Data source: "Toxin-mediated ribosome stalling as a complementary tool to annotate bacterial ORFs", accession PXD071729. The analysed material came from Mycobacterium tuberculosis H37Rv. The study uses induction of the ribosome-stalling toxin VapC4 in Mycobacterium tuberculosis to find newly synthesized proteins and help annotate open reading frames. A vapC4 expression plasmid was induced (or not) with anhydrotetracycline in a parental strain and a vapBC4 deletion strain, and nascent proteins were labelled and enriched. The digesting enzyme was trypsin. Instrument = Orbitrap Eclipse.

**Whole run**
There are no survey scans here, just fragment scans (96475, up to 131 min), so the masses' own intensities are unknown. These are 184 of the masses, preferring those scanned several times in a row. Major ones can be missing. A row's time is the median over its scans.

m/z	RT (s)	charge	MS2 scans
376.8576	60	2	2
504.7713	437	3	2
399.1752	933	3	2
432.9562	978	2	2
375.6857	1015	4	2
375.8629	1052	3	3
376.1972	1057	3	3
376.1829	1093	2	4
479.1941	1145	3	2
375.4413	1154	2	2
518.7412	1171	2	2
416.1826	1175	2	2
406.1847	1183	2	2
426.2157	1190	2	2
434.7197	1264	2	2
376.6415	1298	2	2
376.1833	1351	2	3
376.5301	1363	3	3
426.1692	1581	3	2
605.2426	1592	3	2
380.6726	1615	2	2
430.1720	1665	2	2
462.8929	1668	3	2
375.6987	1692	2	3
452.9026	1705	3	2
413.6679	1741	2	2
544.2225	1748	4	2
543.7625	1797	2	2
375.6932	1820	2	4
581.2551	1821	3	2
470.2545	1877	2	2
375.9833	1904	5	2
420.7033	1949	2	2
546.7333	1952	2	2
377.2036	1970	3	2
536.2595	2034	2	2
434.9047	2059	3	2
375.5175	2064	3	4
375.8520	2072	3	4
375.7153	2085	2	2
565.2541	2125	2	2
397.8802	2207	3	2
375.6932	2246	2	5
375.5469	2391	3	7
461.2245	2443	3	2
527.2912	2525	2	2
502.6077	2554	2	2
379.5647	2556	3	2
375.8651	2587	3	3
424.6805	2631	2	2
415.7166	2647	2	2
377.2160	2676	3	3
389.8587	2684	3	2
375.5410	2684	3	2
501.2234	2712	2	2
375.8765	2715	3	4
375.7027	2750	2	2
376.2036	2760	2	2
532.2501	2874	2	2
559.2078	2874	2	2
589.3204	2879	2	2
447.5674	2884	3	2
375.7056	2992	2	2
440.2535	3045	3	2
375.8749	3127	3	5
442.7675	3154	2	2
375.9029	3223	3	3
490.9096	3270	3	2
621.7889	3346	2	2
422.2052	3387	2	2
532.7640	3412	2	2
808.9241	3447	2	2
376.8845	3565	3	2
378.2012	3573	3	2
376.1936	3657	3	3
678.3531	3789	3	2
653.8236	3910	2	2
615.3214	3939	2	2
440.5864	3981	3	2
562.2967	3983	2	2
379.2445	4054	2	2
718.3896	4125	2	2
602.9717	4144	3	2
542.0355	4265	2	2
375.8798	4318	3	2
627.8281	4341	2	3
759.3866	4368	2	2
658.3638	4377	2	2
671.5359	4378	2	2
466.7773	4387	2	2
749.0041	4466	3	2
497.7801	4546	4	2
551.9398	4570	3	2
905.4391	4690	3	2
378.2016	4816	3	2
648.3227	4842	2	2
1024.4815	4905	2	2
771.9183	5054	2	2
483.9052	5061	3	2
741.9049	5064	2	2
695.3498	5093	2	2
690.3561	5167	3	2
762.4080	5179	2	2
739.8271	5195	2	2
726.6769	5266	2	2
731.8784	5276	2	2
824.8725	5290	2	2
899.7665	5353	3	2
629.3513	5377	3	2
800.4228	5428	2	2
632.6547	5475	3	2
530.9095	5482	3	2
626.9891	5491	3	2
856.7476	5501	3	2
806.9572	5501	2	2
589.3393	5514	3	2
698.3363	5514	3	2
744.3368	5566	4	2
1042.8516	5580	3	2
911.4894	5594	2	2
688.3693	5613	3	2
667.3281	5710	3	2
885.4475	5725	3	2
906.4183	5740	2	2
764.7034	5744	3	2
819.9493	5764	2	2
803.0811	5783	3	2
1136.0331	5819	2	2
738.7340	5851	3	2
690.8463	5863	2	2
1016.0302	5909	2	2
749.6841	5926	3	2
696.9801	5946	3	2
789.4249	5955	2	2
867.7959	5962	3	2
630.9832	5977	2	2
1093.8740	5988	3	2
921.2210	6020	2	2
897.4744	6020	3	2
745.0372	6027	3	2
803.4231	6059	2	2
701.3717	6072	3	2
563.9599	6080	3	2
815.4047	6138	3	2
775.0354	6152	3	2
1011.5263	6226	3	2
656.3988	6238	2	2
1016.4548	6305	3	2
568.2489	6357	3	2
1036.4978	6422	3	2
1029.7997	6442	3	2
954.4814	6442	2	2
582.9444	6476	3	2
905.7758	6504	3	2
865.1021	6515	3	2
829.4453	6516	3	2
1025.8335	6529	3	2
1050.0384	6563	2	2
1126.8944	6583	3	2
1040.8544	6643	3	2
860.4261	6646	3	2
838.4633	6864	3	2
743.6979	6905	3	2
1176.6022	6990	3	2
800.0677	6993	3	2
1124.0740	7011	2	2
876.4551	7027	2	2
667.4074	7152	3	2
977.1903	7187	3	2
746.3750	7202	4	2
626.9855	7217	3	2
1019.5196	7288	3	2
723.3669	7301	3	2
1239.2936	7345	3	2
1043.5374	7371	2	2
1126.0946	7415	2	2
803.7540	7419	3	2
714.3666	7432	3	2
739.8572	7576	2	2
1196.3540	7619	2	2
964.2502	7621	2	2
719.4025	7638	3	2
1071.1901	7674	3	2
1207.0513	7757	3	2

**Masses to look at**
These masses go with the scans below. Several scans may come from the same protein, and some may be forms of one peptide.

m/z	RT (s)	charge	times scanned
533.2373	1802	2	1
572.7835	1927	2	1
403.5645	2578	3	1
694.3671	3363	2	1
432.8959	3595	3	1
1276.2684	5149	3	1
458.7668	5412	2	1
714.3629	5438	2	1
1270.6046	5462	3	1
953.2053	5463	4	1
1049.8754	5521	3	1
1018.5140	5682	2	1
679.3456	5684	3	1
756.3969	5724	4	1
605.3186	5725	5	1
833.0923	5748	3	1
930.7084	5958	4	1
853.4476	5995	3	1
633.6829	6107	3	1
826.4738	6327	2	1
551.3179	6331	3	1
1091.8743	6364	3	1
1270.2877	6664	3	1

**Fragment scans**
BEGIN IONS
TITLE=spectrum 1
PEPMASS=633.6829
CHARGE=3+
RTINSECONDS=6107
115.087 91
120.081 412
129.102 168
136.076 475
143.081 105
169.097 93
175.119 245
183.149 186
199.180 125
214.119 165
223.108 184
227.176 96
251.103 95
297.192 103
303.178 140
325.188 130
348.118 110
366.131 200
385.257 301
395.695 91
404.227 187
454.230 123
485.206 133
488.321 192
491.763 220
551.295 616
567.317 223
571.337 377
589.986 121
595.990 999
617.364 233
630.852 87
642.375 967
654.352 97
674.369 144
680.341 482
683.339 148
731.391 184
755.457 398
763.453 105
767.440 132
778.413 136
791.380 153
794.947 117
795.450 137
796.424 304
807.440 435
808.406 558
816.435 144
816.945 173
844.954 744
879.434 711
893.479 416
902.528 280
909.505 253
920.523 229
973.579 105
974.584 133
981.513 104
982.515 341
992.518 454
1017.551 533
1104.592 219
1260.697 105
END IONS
Fragment assignments: y_1 +R at 175.119, y_4 +SLL at 488.321, y_5 +E at 617.364, y_6 +W[Trp->Kynurenin] at 807.440, y_6++ at 404.227, y_7 +L at 920.523, y_10 +PDK at 1260.697, y_10++ at 630.852, y_11++ +S at 674.369, y_12++ +N at 731.391, y_15++ +GGI at 844.954, y_16++ +P at 893.479, y_16+++ at 595.990, b_4 at 325.188, a_2 at 183.149, a_4 at 297.192
Likeliest peptide: LPGGINSPDKLW[Trp->Kynurenin]ESLLR, 0.90
From: Probable multifunctional mycocerosic acid synthase membrane-associated Mas (mas, I6Y231)

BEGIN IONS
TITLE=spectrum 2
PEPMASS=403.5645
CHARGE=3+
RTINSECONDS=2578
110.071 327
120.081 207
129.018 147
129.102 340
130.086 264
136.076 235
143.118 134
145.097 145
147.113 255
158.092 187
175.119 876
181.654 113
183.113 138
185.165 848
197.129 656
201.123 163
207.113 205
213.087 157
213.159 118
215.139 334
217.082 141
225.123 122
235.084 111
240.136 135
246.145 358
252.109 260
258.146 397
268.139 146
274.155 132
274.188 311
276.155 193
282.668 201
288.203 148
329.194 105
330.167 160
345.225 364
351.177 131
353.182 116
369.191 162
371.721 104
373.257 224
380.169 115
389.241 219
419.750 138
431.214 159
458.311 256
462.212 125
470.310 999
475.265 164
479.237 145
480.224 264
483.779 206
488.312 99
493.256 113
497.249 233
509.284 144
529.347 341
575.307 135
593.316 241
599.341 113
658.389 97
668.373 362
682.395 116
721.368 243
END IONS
Fragment assignments: y_1 +R at 175.119, y_2 +V at 274.188, y_3 +V at 373.257, y_4 +P at 470.310, y_6 +PD at 682.395, y_7++ +R at 419.750, y_8++ +Q at 483.779, y_1-NH3 at 158.092, y_8-NH3++ at 475.265, b_2-H2O at 225.123, b_3-H2O at 353.182, b_4-H2O at 509.284, b_6-H2O at 721.368, a_2 at 215.139, int RPD at 369.191, int QRPD at 497.249
Likeliest peptide: ELQRPDPVVR, 0.98
From: Acetyl hydrolase MbtJ (mbtJ, Q79FE8)
Probable second peptide in the scan: VNHQLQVIEK (3+), giving y_1 at 147.113, y_2 at 276.155, b_3 at 351.177, y_3 at 389.241, b_4 at 479.237, y_4 at 488.312

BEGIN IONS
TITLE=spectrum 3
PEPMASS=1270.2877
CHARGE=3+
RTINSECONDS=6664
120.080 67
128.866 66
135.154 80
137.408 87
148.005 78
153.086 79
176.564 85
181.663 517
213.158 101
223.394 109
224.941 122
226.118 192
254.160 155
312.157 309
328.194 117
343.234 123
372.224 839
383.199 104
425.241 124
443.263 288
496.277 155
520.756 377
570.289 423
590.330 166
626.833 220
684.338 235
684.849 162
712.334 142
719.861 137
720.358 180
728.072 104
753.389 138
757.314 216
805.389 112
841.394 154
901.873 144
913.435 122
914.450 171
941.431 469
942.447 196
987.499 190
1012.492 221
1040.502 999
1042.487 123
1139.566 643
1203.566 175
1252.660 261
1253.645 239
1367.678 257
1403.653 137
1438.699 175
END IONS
Fragment assignments: y_3 +PQK at 372.224, y_4 +A at 443.263, y_5 +F at 590.330, y_6 +Y at 753.389, y_8 +AY at 987.499, y_10 +TD at 1203.566, y_12 +AE at 1403.653, y_16++ at 914.450, b_2 +RP at 254.160, b_3 +E at 383.199, b_7 at 757.314, b_9 +AL at 941.431, b_10 +V at 1040.502, b_10++ at 520.756, b_11 +V at 1139.566, b_11++ at 570.289, b_12 +I at 1252.660, b_12++ at 626.833, b_13 +D at 1367.678, b_13++ at 684.338, b_14 +A at 1438.699, b_14++ at 719.861, b_16-NH3++ at 805.389, a_9 at 913.435, int LV at 213.158, int PQ at 226.118, int PVD at 312.157, int LPVD at 425.241, int PVDIA at 496.277, imm F at 120.080, b_14++ iso1 at 720.358
Likeliest peptide: RPEGSDDALVVIDATSGAGGLPVDIAETDAYYFAPQK, 0.90
From: Phosphoserine aminotransferase (serC, P9WQ73)

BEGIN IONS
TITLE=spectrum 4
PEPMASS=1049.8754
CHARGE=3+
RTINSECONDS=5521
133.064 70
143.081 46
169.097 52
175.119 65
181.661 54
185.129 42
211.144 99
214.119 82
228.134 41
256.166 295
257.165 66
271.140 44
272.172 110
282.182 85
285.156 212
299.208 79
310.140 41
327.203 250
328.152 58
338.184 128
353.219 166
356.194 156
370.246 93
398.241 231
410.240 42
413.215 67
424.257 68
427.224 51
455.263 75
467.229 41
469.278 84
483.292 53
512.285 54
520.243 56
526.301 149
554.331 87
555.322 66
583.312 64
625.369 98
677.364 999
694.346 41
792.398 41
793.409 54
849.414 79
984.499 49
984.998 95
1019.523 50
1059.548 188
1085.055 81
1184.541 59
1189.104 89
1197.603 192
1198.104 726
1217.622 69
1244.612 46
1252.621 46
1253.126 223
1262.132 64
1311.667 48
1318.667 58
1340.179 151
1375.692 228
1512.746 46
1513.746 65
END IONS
Fragment assignments: y_1 +R at 175.119, y_2 +Y at 338.184, y_3 +E at 467.229, y_5 +PI at 677.364, y_6 +D at 792.398, y_7 +G at 849.414, y_9 +PI at 1059.548, y_11 +GT at 1217.622, y_12 +T at 1318.667, y_13 +G at 1375.692, y_14 +H at 1512.746, y_19++ at 984.499, y_23++ at 1197.603, y_24++ +Q[Deamidated] at 1262.132, y_25++ +V at 1311.667, y_26++ +G at 1340.179, b_2 +AA at 143.081, b_3 +L at 256.166, b_4 +A at 327.203, b_5 +A at 398.241, b_6 +A at 469.278, b_7 +G at 526.301, b_8 +V at 625.369, y_24-H2O++ at 1253.126, b_24-NH3++ at 1085.055, a_4 at 299.208, a_5 at 370.246, int AL at 185.129, int PI at 211.144, int AAA at 214.119, int AGV at 228.134, int AAAG at 271.140, int PET-H2O at 310.140, int PET at 328.152, int PETV at 427.224, int PETVGV at 583.312, y_19++ iso1 at 984.998, y_14 iso1 at 1513.746
Likeliest peptide: AALAAAGVQ[Deamidated]PETVGVVEAHGTGTPIGDPIEYR, 0.45 / AALAAAGVQPETVGVVEAHGTGTPIGDPIEYR as its M+1 isotope, 0.25
From: Probable multifunctional mycocerosic acid synthase membrane-associated Mas (mas, I6Y231), if the peptide is right

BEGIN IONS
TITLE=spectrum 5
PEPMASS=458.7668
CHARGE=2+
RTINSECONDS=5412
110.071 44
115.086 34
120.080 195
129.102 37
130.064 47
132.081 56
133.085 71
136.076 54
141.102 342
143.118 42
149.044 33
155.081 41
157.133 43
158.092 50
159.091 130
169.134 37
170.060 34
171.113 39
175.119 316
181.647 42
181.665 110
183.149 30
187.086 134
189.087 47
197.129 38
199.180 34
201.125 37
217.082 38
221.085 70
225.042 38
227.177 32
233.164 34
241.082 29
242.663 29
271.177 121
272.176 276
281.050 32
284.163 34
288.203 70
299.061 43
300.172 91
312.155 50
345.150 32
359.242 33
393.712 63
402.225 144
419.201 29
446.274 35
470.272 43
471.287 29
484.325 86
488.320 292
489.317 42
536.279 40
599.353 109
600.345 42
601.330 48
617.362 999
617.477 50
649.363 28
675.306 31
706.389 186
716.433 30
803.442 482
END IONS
Relative to scan 1, this peptide measures about 982.51 Da lighter. The peaks in common include that scan's y_1, y_4 and y_5. Shifted by that mass, divided by the ion's charge: that scan's y_16++ to 402.225 (y_6++ here).
Fragment assignments: y_1 +R at 175.119, y_2 +L at 288.203, y_4 +SL at 488.320, y_5 +E at 617.362, y_6 +W at 803.442, y_6++ at 402.225, b_2 +LW at 300.172, y_1-NH3 at 158.092, y_2-NH3 at 271.177, y_5-H2O at 599.353, y_6-NH3++ at 393.712, a_2 at 272.176, int ES-CO at 189.087, int LL-CO at 199.180, int SL at 201.125, int ES at 217.082, int LL at 227.177, imm W at 159.091
Likeliest peptide: LWESLLR, 0.98
From: Probable multifunctional mycocerosic acid synthase membrane-associated Mas (mas, I6Y231)

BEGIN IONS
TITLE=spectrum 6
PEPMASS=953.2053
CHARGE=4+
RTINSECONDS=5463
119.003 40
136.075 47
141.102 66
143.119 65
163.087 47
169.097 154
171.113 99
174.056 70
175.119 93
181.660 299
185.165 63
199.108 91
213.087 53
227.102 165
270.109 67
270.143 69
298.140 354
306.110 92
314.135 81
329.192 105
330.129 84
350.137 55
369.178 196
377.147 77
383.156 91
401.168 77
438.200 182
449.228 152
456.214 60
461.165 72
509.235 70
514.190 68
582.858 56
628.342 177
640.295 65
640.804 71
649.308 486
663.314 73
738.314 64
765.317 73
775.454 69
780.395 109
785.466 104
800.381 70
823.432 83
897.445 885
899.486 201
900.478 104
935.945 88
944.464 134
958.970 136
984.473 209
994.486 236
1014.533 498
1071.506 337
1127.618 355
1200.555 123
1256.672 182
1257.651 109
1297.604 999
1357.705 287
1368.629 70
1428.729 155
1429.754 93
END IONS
Fragment assignments: y_1 +R at 175.119, y_3 +GP at 329.192, y_6 +AEV at 628.342, y_8 +GD at 800.381, y_9 +P at 897.445, y_9++ at 449.228, y_10 +S at 984.473, y_11 +S at 1071.506, y_12 +E at 1200.555, y_13 +P at 1297.604, y_13++ at 649.308, y_14 +A at 1368.629, b_2 +VA at 171.113, y_13-H2O++ at 640.295, a_2 at 143.119, int AP-CO at 141.102, int AP at 169.097, int PE-CO at 199.108, int PE at 227.102, int PGD at 270.109, int EAP at 298.140, int PES at 314.135, int EEA at 330.129, int EAPA at 369.178, int MSGT at 377.147, int PESS at 401.168
Likeliest peptide: VAVSSFGMSGTNVHAIVEEAPAEASAPESSPGDAEVGPR, 0.90
From: Probable multifunctional mycocerosic acid synthase membrane-associated Mas (mas, I6Y231)

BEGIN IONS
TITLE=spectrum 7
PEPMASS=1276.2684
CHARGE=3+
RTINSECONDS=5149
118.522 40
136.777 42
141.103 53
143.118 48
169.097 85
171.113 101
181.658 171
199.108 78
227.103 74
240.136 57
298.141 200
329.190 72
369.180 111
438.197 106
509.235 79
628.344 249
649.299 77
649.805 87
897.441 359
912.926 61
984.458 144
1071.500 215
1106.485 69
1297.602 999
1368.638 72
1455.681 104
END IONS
Fragment assignments: y_3 +GPR at 329.190, y_6 +AEV at 628.344, y_9 +PGD at 897.441, y_10 +S at 984.458, y_11 +S at 1071.500, y_13 +PE at 1297.602, y_13++ at 649.299, y_14 +A at 1368.638, y_15 +S at 1455.681, b_2 +VA at 171.113, a_2 at 143.118, int AP-CO at 141.103, int AP at 169.097, int PE-CO at 199.108, int PE at 227.103, int APA at 240.136, int EAP at 298.141, y_13++ iso1 at 649.805
Likeliest peptide: VAVSSFGM[Oxidation]SGTNVHAIVEEAPAEASAPESSPGDAEVGPR as its M+1 isotope, 0.55
From: Probable multifunctional mycocerosic acid synthase membrane-associated Mas (mas, I6Y231), if the peptide is right

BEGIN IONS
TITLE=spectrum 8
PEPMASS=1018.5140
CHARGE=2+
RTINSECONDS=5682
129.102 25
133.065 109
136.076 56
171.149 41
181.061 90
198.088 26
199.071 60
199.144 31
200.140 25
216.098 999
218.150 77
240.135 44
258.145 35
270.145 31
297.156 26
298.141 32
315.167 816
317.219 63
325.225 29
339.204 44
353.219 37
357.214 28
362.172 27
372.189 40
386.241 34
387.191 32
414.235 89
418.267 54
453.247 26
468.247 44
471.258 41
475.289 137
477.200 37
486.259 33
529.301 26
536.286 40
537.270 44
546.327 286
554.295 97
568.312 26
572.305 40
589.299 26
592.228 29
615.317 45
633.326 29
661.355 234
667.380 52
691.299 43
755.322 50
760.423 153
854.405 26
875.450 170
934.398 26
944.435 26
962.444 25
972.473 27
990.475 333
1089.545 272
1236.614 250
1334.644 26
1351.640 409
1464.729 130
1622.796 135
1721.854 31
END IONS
Fragment assignments: y_2 +AK at 218.150, y_3 +V at 317.219, y_4 +T at 418.267, y_5 +G at 475.289, y_6 +A at 546.327, y_7 +D at 661.355, y_8 +V at 760.423, y_9 +D at 875.450, y_10 +D at 990.475, y_11 +V at 1089.545, y_12 +F at 1236.614, y_13 +D at 1351.640, y_14 +I at 1464.729, y_16 +GT at 1622.796, y_17 +V at 1721.854, b_2 +SQ at 216.098, b_3 +V at 315.167, b_4 +V at 414.235, b_5 +G at 471.258, b_6 +T at 572.305, y_1-H2O at 129.102, y_2-H2O at 200.140, y_6-NH3 at 529.301, y_10-H2O at 972.473, b_2-H2O at 198.088, b_2-NH3 at 199.071, b_3-H2O at 297.156, b_3-NH3 at 298.141, b_5-H2O at 453.247, b_6-H2O at 554.295, b_7-H2O at 667.380, a_4 at 386.241, int VV-CO at 171.149, int VV at 199.144, int VGT-H2O at 240.135, int VGT at 258.145, int VVGT at 357.214, int DFV at 362.172, int GTID at 387.191, int DFVD at 477.200
Likeliest peptide: SQVVGTIDFVDDVDAGTVAK, 0.99
From: Phosphoserine aminotransferase (serC, P9WQ73)

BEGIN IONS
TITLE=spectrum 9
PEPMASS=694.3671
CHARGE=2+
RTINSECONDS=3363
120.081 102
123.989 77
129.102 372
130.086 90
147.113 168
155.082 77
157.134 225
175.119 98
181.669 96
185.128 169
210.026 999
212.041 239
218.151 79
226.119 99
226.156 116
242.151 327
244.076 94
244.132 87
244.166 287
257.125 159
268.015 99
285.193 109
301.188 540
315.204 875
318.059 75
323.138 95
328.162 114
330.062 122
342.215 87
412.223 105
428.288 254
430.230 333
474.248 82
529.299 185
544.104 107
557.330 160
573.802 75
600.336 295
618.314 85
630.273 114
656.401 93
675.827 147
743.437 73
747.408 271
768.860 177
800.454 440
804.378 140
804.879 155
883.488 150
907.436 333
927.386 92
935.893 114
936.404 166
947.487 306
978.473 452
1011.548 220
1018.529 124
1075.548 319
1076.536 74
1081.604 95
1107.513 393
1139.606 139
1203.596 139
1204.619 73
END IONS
Fragment assignments: y_1 +K at 147.113, y_2 +A at 218.151, y_3 +P at 315.204, y_4 +L at 428.288, y_5 +E at 557.330, y_6 +V at 656.401, y_7 +S at 743.437, y_8 +G at 800.454, y_9 +M[Oxidation] at 947.487, y_9++ at 474.248, y_10 +A at 1018.529, y_11 +G at 1075.548, y_12++ +A at 573.802, y_13 +G at 1203.596, b_2 +IA at 185.128, b_3 +G at 242.151, y_1-H2O at 129.102, y_1-NH3 at 130.086, y_9-CH4SO at 883.488, y_11-CH4SO at 1011.548, y_13-CH4SO at 1139.606, a_2 at 157.134, int GSV-H2O at 226.119, int GSV at 244.132, int AGAG at 257.125
Likeliest peptide: IAGAGAM[Oxidation]GSVELPAK, 0.99
From: Probable multifunctional mycocerosic acid synthase membrane-associated Mas (mas, I6Y231)

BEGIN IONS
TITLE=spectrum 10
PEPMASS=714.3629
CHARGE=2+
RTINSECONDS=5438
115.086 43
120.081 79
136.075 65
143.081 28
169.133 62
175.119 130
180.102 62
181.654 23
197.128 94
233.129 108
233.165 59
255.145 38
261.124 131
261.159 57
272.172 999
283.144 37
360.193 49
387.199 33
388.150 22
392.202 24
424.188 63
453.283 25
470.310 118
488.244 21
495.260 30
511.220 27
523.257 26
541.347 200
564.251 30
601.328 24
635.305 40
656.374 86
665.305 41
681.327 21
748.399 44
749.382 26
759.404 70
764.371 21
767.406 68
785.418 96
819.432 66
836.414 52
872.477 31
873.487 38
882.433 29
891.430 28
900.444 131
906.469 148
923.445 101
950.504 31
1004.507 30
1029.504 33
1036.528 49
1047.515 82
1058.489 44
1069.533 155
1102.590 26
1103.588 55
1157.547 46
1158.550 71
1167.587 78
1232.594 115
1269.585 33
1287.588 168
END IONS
Fragment assignments: y_1 +R at 175.119, y_7 at 749.382, y_8 +S at 836.414, y_9 +S at 923.445, y_10 +L at 1036.528, b_2 +LF at 261.159, b_3 +M at 392.202, a_2 at 233.165, imm F at 120.081
Likeliest peptide: LFMLSSTSSDALR, 0.90
From: Probable multifunctional mycocerosic acid synthase membrane-associated Mas (mas, I6Y231)
Probable second peptide in the scan: VPYYSATLFDPR (2+), giving b_2 at 197.128, y_2 at 272.172, b_3 at 360.193, y_3 at 387.199, b_4 at 523.257, b_6 at 681.327, y_6 at 748.399, y_8 at 906.469, y_9 at 1069.533, b_10 at 1157.547, y_10 at 1232.594

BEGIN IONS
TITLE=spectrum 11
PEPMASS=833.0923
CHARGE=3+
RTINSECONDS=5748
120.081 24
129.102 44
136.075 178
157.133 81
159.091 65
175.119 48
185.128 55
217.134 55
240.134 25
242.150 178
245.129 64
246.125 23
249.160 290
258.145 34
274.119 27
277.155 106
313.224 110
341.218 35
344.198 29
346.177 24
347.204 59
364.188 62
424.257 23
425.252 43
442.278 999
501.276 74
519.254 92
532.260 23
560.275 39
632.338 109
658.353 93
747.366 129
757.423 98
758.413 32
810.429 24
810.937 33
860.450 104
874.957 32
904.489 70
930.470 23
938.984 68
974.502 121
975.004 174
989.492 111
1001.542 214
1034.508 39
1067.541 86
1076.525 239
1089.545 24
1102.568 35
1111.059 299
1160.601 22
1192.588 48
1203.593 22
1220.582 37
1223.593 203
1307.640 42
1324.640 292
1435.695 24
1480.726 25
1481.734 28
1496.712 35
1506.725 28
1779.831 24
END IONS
Fragment assignments: y_1 +R at 175.119, y_4 +PGL at 442.278, y_6 +TD at 658.353, y_7 +V at 757.423, y_8 +F at 904.489, y_9 +P at 1001.542, y_9++ at 501.276, y_14++ at 810.429, y_15++ +E at 874.957, y_16++ +Q at 938.984, y_17++ +A at 974.502, y_18++ +W at 1067.541, y_19++ +S at 1111.059, y_20++ +Y at 1192.588, b_2 +LY at 277.155, b_3 +S at 364.188, b_8 at 1034.508, b_12 at 1496.712, y_4-NH3 at 425.252, y_16-NH3++ at 930.470, b_3-H2O at 346.177, b_4-H2O at 532.260, a_2 at 249.160, int PF-CO at 217.134, int PF at 245.129, int SW-CO at 246.125, int SW at 274.119, int PFV at 344.198, int PYTTP at 560.275, imm F at 120.081, imm Y at 136.075, imm W at 159.091, y_14++ iso1 at 810.937, y_17++ iso1 at 975.004
Likeliest peptide: LYSWAQERPYTTPFVTDPGLR, 0.99
From: Phosphoserine aminotransferase (serC, P9WQ73)
Probable second peptide in the scan: ALGVTFSEIDIGDTAR (2+), giving b_2 at 185.128, b_3 at 242.150, b_4 at 341.218, y_3 at 347.204, y_5 at 519.254, y_6 at 632.338, y_7 at 747.366, y_8 at 860.450, y_9 at 989.492, y_10 at 1076.525, y_11 at 1223.593, y_12 at 1324.640, y_14 at 1480.726

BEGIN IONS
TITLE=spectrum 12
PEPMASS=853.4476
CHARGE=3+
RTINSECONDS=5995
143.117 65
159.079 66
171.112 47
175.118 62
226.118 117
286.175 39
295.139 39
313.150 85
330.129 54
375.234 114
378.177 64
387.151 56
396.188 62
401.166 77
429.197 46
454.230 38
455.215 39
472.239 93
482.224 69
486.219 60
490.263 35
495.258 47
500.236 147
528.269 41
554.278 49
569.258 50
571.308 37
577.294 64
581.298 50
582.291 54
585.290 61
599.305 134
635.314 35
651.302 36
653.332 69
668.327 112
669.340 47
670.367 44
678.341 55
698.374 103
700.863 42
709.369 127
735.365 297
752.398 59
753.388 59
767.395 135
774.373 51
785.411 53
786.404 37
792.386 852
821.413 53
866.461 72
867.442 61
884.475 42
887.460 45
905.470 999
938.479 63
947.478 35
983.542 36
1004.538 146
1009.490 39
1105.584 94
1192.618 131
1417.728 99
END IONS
Fragment assignments: y_1 +R at 175.118, y_3 +TV at 375.234, y_4 +D at 490.263, y_5 +S at 577.294, y_6 +T at 678.341, y_7 +G at 735.365, y_8 +G at 792.386, y_9 +I at 905.470, y_10 +V at 1004.538, y_11 +T at 1105.584, y_12 +S at 1192.618, y_14 +PQ at 1417.728, y_14++ at 709.369, b_2 +GI at 171.112, b_4 +DD at 401.166, b_5 +V at 500.236, b_6 +V at 599.305, b_7 +V at 698.374, b_8 +S at 785.411, b_9 +V at 884.475, b_10 +V at 983.542, y_8-H2O at 774.373, y_14-NH3++ at 700.863, b_5-H2O at 482.224, b_6-H2O at 581.298, b_8-H2O at 767.395, b_9-H2O at 866.461, a_2 at 143.117, a_5 at 472.239, a_6 at 571.308, int PQ at 226.118, int VVS at 286.175, int SPQ-H2O at 295.139, int SPQ at 313.150, int DDV at 330.129, int DDVV at 429.197
Likeliest peptide: GIDDVVVSVVASPQSTVIGGTSDTVR, 0.99
From: Probable multifunctional mycocerosic acid synthase membrane-associated Mas (mas, I6Y231)

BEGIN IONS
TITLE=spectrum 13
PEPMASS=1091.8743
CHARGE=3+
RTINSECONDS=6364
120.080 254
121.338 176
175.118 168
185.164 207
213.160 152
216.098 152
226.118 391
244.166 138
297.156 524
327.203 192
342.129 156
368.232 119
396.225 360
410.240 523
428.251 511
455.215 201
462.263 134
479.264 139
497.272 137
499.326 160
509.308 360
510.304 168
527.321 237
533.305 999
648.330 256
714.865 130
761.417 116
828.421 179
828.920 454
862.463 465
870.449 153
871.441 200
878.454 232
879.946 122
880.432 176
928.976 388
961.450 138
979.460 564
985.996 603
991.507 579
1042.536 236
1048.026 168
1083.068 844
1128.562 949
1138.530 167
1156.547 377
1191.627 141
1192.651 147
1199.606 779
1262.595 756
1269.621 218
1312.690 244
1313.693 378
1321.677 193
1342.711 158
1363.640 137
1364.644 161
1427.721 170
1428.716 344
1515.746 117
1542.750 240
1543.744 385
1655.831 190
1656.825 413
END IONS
Fragment assignments: y_2 +PK at 244.166, y_9 at 979.460, y_11 +PW at 1262.595, y_12 +T at 1363.640, b_4 at 455.215, b_11 at 1156.547, b_12 +L at 1269.621, b_14 +FV at 1515.746, y_3-H2O at 327.203, y_9-H2O at 961.450, b_11-H2O at 1138.530, imm F at 120.080, y_12 iso1 at 1364.644
Likeliest peptide: LPDELSDVETGLFVPQAVTPWPNGNDHTPK, 0.90
From: Probable multifunctional mycocerosic acid synthase membrane-associated Mas (mas, I6Y231)
Probable second peptide in the scan: VLNTVLDDLAHETLDASTVR (2+), giving y_1 at 175.118, b_2 at 213.160, b_4 at 428.251, b_5 at 527.321, y_5 at 533.305, y_6 at 648.330, y_7 at 761.417, y_8 at 862.463, y_9 at 991.507, y_10 at 1128.562, y_11 at 1199.606, y_12 at 1312.690, y_13 at 1427.721, y_14 at 1542.750, y_15 at 1655.831

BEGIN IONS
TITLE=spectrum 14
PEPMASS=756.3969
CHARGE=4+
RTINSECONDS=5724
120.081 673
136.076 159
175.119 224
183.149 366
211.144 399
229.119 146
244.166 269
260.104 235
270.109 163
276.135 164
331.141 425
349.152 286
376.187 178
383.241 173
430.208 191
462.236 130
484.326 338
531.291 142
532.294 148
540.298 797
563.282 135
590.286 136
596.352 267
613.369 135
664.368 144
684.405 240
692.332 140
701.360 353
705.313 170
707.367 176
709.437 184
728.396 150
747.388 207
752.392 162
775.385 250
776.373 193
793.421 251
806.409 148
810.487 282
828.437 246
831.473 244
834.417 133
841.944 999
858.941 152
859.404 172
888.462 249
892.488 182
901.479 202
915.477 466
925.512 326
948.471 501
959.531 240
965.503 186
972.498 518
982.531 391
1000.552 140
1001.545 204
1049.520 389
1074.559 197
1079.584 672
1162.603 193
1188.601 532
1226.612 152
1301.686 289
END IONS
Fragment assignments: y_3 +HVK at 383.241, y_5 +NV at 596.352, y_6 +I at 709.437, y_7 +T at 810.487, y_8 +D at 925.512, y_9 +G at 982.531, y_10 +P at 1079.584, y_10++ at 540.298, b_2 +LD at 229.119, b_3 +F at 376.187, b_5 +VD at 590.286, b_12++ at 701.360, b_15++ +IPA at 841.944, b_16++ +F at 915.477, b_17++ +N at 972.498, y_9-NH3 at 965.503, y_10-H2O++ at 531.291, int IP-CO at 183.149, int IP at 211.144, int PGD at 270.109, int PAFN at 430.208, imm F at 120.081
Likeliest peptide: LDFVDKPSLRDDIPAFNPGDTINVHVK, 0.99
From: Large ribosomal subunit protein bL19 (rplS, P9WHC9)
Probable second peptide in the scan: AFGAYLIDQPLM[Oxidation]R (2+), giving y_1 at 175.119, b_3 at 276.135, y_4 at 532.294, y_7 at 888.462, y_8 at 1001.545

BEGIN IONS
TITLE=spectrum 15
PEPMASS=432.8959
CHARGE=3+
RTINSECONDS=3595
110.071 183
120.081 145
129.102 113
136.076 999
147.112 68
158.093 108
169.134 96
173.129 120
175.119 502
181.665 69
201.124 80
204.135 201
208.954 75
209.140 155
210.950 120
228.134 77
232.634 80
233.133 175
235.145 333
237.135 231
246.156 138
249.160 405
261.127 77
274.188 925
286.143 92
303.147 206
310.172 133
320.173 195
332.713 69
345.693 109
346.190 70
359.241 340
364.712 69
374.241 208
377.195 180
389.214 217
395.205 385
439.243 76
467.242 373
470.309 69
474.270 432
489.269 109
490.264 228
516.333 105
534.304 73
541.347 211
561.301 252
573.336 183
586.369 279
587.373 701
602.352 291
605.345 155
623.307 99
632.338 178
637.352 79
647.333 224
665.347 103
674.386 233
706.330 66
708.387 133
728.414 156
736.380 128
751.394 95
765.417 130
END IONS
Fragment assignments: y_1 +R at 175.119, y_2 +V at 274.188, y_3 +D at 389.214, y_4 +T at 490.264, y_5 +A at 561.301, y_6 +A at 632.338, b_2 +YR at 320.173, b_3 +F at 467.242, b_5 +PT at 665.347, b_6 +A at 736.380, y_1-NH3 at 158.093, b_2-NH3 at 303.147, b_5-H2O at 647.333, b_7-H2O++ at 395.205, a_3 at 439.243, a_6 at 708.387, imm F at 120.081, imm Y at 136.076
Likeliest peptide: YRFPTAATDVR, 0.99
From: Acetyl hydrolase MbtJ (mbtJ, Q79FE8)

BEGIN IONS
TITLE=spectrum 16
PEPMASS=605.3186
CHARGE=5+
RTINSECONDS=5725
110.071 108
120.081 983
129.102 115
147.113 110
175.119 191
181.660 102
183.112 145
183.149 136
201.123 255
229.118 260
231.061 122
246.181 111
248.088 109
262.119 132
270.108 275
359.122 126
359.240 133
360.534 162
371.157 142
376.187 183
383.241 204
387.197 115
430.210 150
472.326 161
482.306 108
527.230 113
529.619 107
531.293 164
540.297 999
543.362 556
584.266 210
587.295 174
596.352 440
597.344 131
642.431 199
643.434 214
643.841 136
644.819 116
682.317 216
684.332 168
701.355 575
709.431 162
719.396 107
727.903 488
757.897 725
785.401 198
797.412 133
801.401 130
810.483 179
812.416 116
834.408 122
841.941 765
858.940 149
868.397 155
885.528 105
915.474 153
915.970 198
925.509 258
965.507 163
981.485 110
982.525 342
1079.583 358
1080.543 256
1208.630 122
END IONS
Same neutral mass as scan 14, at another charge and at about the same time. Shared peaks include that scan's y_3, y_5, y_6, y_7, y_8, y_9, y_10 and y_10++.
Fragment assignments: y_1 +K at 147.113, y_2 +V at 246.181, y_3 +H at 383.241, y_4 +V at 482.306, y_5 +N at 596.352, y_6 +I at 709.431, y_7 +T at 810.483, y_8 +D at 925.509, y_9 +G at 982.525, y_10 +P at 1079.583, y_10++ at 540.297, y_10+++ at 360.534, b_2 +LD at 229.118, b_3 +F at 376.187, b_11++ at 643.841, b_12++ +D at 701.355, b_13++ +I at 757.897, b_15++ +PA at 841.941, b_16++ +F at 915.474, y_1-H2O at 129.102, y_9-NH3 at 965.507, y_10-H2O++ at 531.293, y_22-NH3++ at 1208.630, b_7-H2O at 797.412, a_2 at 201.123, int FN at 262.119, int PGD at 270.108, int PGDT at 371.157, int PAFN at 430.210, int PSLRDD at 684.332, imm H at 110.071, imm F at 120.081, b_16++ iso1 at 915.970
Likeliest peptide: LDFVDKPSLRDDIPAFNPGDTINVHVK, 0.99
From: Large ribosomal subunit protein bL19 (rplS, P9WHC9)
Probable second peptide in the scan: DDQPLADTANQVALAIR (3+), giving y_1 at 175.119, b_2 at 231.061, b_3 at 359.122, y_3 at 359.240, y_4 at 472.326, y_5 at 543.362, y_6 at 642.431

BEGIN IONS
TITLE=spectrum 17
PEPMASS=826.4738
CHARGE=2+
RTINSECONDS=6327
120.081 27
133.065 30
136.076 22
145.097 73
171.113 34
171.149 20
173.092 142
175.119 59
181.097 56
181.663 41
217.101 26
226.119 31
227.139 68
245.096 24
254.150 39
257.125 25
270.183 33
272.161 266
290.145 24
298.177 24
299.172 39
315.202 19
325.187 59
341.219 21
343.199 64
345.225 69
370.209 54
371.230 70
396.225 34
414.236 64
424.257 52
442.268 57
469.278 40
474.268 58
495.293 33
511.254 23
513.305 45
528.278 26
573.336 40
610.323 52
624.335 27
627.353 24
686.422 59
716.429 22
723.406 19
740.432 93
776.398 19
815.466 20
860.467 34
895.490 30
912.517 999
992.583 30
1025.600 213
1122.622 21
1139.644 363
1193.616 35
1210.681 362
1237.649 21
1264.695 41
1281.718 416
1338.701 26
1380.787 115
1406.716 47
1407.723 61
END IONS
Fragment assignments: y_1 +R at 175.119, y_3 +GL at 345.225, y_4 +E at 474.268, y_5 +V at 573.336, y_6 +L at 686.422, y_7 +E at 815.466, y_8 +P at 912.517, y_9 +L at 1025.600, y_10 +N at 1139.644, y_11 +A at 1210.681, y_12 +A at 1281.718, y_13 +V at 1380.787, b_2 +TA at 173.092, b_3 +V at 272.161, b_4 +V at 371.230, b_5 +A at 442.268, b_6 +A at 513.305, b_7 +N at 627.353, b_8 +L at 740.432, y_8-NH3 at 895.490, y_10-NH3 at 1122.622, y_12-NH3 at 1264.695, b_3-H2O at 254.150, b_5-H2O at 424.257, b_6-H2O at 495.293, b_7-NH3 at 610.323, b_8-NH3 at 723.406, a_2 at 145.097, int AV at 171.113, int AAN at 257.125, int AVV at 270.183, int ANL at 299.172, int NLP at 325.187, int AVVA at 341.219, int AANL at 370.209, int ANLP at 396.225
Likeliest peptide: TAVVAANLPELVEGLR, 0.99
From: Probable multifunctional mycocerosic acid synthase membrane-associated Mas (mas, I6Y231)

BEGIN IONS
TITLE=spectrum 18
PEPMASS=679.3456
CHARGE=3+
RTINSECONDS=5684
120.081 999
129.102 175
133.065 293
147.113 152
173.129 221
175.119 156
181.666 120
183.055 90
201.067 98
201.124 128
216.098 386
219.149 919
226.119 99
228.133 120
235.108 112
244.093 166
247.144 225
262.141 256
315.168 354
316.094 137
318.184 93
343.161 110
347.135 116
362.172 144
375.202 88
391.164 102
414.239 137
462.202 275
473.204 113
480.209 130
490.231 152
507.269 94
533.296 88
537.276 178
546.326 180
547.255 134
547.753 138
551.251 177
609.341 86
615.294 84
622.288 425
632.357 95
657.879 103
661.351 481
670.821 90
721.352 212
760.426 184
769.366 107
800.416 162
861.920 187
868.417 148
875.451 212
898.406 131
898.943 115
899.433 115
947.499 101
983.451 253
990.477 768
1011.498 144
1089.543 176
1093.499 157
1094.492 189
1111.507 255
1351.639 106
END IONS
The same neutral mass as scan 8, at another charge and at about the same time. Recurring here: scan 8's b_4, y_6, y_7, y_8, y_9, y_10, y_11 and y_13.
Fragment assignments: y_1 +K at 147.113, y_6 at 546.326, y_7 +D at 661.351, y_8 +V at 760.426, y_9 +D at 875.451, y_10 +D at 990.477, y_11 +V at 1089.543, y_13 +DF at 1351.639, b_2 +SQ at 216.098, b_3 +V at 315.168, b_4 +V at 414.239, b_8 at 800.416, y_1-H2O at 129.102, y_2-NH3 at 201.124, int DAG at 244.093, int VDAG at 343.161, int DFV at 362.172, imm F at 120.081
Likeliest peptide: SQVVGTIDFVDDVDAGTVAK, 0.99
From: Phosphoserine aminotransferase (serC, P9WQ73)

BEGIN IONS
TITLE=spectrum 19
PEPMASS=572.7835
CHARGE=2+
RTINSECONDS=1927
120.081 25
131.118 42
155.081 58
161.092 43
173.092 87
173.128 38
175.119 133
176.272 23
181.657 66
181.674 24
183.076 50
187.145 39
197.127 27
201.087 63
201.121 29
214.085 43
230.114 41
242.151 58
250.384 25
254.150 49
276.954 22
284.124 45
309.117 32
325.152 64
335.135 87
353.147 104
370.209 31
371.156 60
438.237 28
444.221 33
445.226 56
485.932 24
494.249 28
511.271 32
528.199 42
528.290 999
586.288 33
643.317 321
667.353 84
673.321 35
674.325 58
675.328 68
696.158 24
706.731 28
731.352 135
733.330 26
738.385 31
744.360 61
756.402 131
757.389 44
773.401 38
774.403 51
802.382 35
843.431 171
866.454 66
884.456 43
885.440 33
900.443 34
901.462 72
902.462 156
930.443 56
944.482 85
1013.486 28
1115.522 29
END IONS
Fragment assignments: y_1 +R at 175.119, y_4 +PQQ at 528.290, y_5 +D at 643.317, y_6 +I at 756.402, y_7 +S at 843.431, y_8 +T at 944.482, b_2 +EA at 201.087, y_6-H2O at 738.385, b_2-H2O at 183.076, b_3-H2O at 284.124, b_4-H2O at 371.156, a_2 at 173.092
Likeliest peptide: EATSIDPQQR, 0.99
From: Probable multifunctional mycocerosic acid synthase membrane-associated Mas (mas, I6Y231)

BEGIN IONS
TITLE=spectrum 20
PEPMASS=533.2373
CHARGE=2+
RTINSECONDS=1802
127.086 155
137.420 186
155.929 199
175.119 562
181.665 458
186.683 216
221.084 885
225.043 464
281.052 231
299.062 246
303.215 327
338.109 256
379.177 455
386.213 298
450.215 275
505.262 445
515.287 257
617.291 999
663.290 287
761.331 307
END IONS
Fragment assignments: -
Likeliest peptide: unknown

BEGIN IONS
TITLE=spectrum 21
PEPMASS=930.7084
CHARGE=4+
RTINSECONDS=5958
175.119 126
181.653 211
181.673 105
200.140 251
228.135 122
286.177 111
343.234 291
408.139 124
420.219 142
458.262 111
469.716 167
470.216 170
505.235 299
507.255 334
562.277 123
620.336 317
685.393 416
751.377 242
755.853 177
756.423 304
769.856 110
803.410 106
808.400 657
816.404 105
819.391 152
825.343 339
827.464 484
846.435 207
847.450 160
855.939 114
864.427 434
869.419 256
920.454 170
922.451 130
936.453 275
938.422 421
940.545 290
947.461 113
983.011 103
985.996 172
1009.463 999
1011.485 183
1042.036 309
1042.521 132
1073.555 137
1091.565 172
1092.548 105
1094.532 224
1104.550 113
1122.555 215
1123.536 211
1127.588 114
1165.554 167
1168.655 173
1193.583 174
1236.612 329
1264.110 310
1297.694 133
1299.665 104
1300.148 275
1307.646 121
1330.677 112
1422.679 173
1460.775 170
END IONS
Fragment assignments: y_1 +R at 175.119, y_4 +STG at 420.219, y_5 +S at 507.255, y_6 +L at 620.336, y_7 +M at 751.377, y_8 +G at 808.400, y_9 +Q at 936.453, y_11 +SA at 1094.532, y_12 +A at 1165.554, y_13 +A at 1236.612, y_15 +SV at 1422.679, y_18++ +PHA at 864.427, y_21++ +LLE at 1042.036, y_22++ +V at 1091.565, y_26++ at 1264.110, y_27++ +A at 1299.665, b_8 at 825.343, b_9 +L at 938.422, b_9++ at 469.716, b_10 +A at 1009.463, b_10++ at 505.235, b_11 +L at 1122.555, b_12 +A at 1193.583, b_14 +GG at 1307.646, b_16++ +C[Carbamidomethyl]A at 769.856, b_17++ +V at 819.391, y_19-NH3++ at 920.454, b_11-H2O at 1104.550, b_9++ iso1 at 470.216
Likeliest peptide: SLHDGEADLALAGGC[Carbamidomethyl]AVLLEPHASVAASAQGMLSSTGR, 0.99
From: Probable multifunctional mycocerosic acid synthase membrane-associated Mas (mas, I6Y231)
Probable second peptide in the scan: NLPAGHGLNAQTGVYEDLLAAGVADPVK (3+), giving b_2 at 228.135, y_3 at 343.234, y_4 at 458.262, y_7 at 685.393, y_8 at 756.423, y_9 at 827.464, y_10 at 940.545, b_11 at 1073.555, y_12 at 1168.655, y_14 at 1460.775

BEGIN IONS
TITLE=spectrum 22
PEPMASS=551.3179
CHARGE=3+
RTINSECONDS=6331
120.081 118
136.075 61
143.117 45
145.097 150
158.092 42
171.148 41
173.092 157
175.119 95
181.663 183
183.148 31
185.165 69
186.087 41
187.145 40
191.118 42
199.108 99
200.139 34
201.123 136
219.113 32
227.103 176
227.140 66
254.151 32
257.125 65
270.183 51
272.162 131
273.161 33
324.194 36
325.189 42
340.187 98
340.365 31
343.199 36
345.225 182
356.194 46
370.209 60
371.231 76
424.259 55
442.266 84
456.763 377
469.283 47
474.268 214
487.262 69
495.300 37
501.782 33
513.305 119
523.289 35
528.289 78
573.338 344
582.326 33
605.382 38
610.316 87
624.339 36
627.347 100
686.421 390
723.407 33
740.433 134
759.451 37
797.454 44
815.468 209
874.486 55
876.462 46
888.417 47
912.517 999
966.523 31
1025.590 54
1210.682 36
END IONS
The same neutral mass as scan 17, in a different charge state and at about the same time. Recurring here: that scan's y_3, y_4, y_5, y_6, y_7, y_8, y_9 and y_11.
Fragment assignments: y_1 +R at 175.119, y_3 +GL at 345.225, y_4 +E at 474.268, y_5 +V at 573.338, y_6 +L at 686.421, y_7 +E at 815.468, y_8 +P at 912.517, y_8++ at 456.763, y_9 +L at 1025.590, y_11 +AN at 1210.682, b_2 +TA at 173.092, b_3 +V at 272.162, b_4 +V at 371.231, b_5 +A at 442.266, b_6 +A at 513.305, b_7 +N at 627.347, b_8 +L at 740.433, b_10 +PE at 966.523, y_1-NH3 at 158.092, y_7-H2O at 797.454, b_3-H2O at 254.151, b_5-H2O at 424.259, b_7-NH3 at 610.316, b_8-NH3 at 723.407, a_2 at 145.097, int AN at 186.087, int PE-CO at 199.108, int PE at 227.103, int AAN at 257.125, int AVV at 270.183, int NLP at 325.189, int LPE at 340.187, int VAAN at 356.194, int AANL at 370.209
Likeliest peptide: TAVVAANLPELVEGLR, 0.99
From: Probable multifunctional mycocerosic acid synthase membrane-associated Mas (mas, I6Y231)

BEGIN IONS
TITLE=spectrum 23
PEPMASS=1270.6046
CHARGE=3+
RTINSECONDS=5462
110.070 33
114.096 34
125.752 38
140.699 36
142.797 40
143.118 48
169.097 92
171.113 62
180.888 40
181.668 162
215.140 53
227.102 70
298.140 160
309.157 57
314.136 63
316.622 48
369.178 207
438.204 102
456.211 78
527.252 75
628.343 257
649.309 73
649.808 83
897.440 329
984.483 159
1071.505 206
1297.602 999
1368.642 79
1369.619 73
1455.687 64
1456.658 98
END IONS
Same neutral mass as scan 6, at another charge and at about the same time. Shared peaks include scan 6's b_2, y_6, y_9, y_10, y_11, y_13, y_13++ and y_14.
Fragment assignments: y_6 at 628.343, y_9 +PGD at 897.440, y_10 +S at 984.483, y_11 +S at 1071.505, y_13 +PE at 1297.602, y_13++ at 649.309, y_14 +A at 1368.642, y_15 +S at 1455.687, b_2 +VA at 171.113, y_11-H2O++ at 527.252, a_2 at 143.118, int AP at 169.097, int PE at 227.102, int EAP at 298.140, int PES at 314.136, int EAPA at 369.178, int PAEAS at 456.211, imm H at 110.070, y_13++ iso1 at 649.808
Likeliest peptide: VAVSSFGMSGTNVHAIVEEAPAEASAPESSPGDAEVGPR, 0.60
From: Probable multifunctional mycocerosic acid synthase membrane-associated Mas (mas, I6Y231), if the peptide is right

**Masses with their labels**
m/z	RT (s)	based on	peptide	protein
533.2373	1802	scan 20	no label	-
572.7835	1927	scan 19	EATSIDPQQR	mas
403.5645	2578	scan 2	ELQRPDPVVR	mbtJ
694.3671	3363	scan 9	IAGAGAM[Oxidation]GSVELPAK	mas
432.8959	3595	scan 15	YRFPTAATDVR	mbtJ
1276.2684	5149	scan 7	VAVSSFGM[Oxidation]SGTNVHAIVEEAPAEASAPESSPGDAEVGPR as its M+1 isotope (uncertain)	mas, if the peptide is right
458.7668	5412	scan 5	LWESLLR	mas
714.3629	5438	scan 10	LFMLSSTSSDALR	mas
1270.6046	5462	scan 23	VAVSSFGMSGTNVHAIVEEAPAEASAPESSPGDAEVGPR (uncertain)	mas, if the peptide is right
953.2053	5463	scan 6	VAVSSFGMSGTNVHAIVEEAPAEASAPESSPGDAEVGPR	mas
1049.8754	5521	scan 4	AALAAAGVQ[Deamidated]PETVGVVEAHGTGTPIGDPIEYR (only a guess)	mas, if the peptide is right
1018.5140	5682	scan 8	SQVVGTIDFVDDVDAGTVAK	serC
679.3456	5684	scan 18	SQVVGTIDFVDDVDAGTVAK	serC
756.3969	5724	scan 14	LDFVDKPSLRDDIPAFNPGDTINVHVK	rplS
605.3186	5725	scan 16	LDFVDKPSLRDDIPAFNPGDTINVHVK	rplS
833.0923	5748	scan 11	LYSWAQERPYTTPFVTDPGLR	serC
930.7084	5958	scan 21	SLHDGEADLALAGGC[Carbamidomethyl]AVLLEPHASVAASAQGMLSSTGR	mas
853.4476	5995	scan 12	GIDDVVVSVVASPQSTVIGGTSDTVR	mas
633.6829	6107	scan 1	LPGGINSPDKLW[Trp->Kynurenin]ESLLR	mas
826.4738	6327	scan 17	TAVVAANLPELVEGLR	mas
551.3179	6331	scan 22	TAVVAANLPELVEGLR	mas
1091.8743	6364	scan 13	LPDELSDVETGLFVPQAVTPWPNGNDHTPK	mas
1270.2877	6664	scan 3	RPEGSDDALVVIDATSGAGGLPVDIAETDAYYFAPQK	serC

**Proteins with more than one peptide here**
- Scans 1, 5, 6, 9, 10, 12, 13, 17, 19, 21 and 22: 10 peptides of Probable multifunctional mycocerosic acid synthase membrane-associated Mas (mas, I6Y231). These scans cover residues 17-33, 87-96, 190-227, 379-408, 410-461, 498-513, 655-669 and 679-704 of its 2111 residues. Scans 4, 7 and 23 may belong here too.
- Scans 2 and 15: 2 peptides of Acetyl hydrolase MbtJ (mbtJ, Q79FE8). These scans cover residues 118-128 and 192-201 of its 306 residues.
- Scans 3, 8, 11 and 18: 3 peptides of Phosphoserine aminotransferase (serC, P9WQ73). These scans cover residues 164-200 and 288-328 of its 376 residues.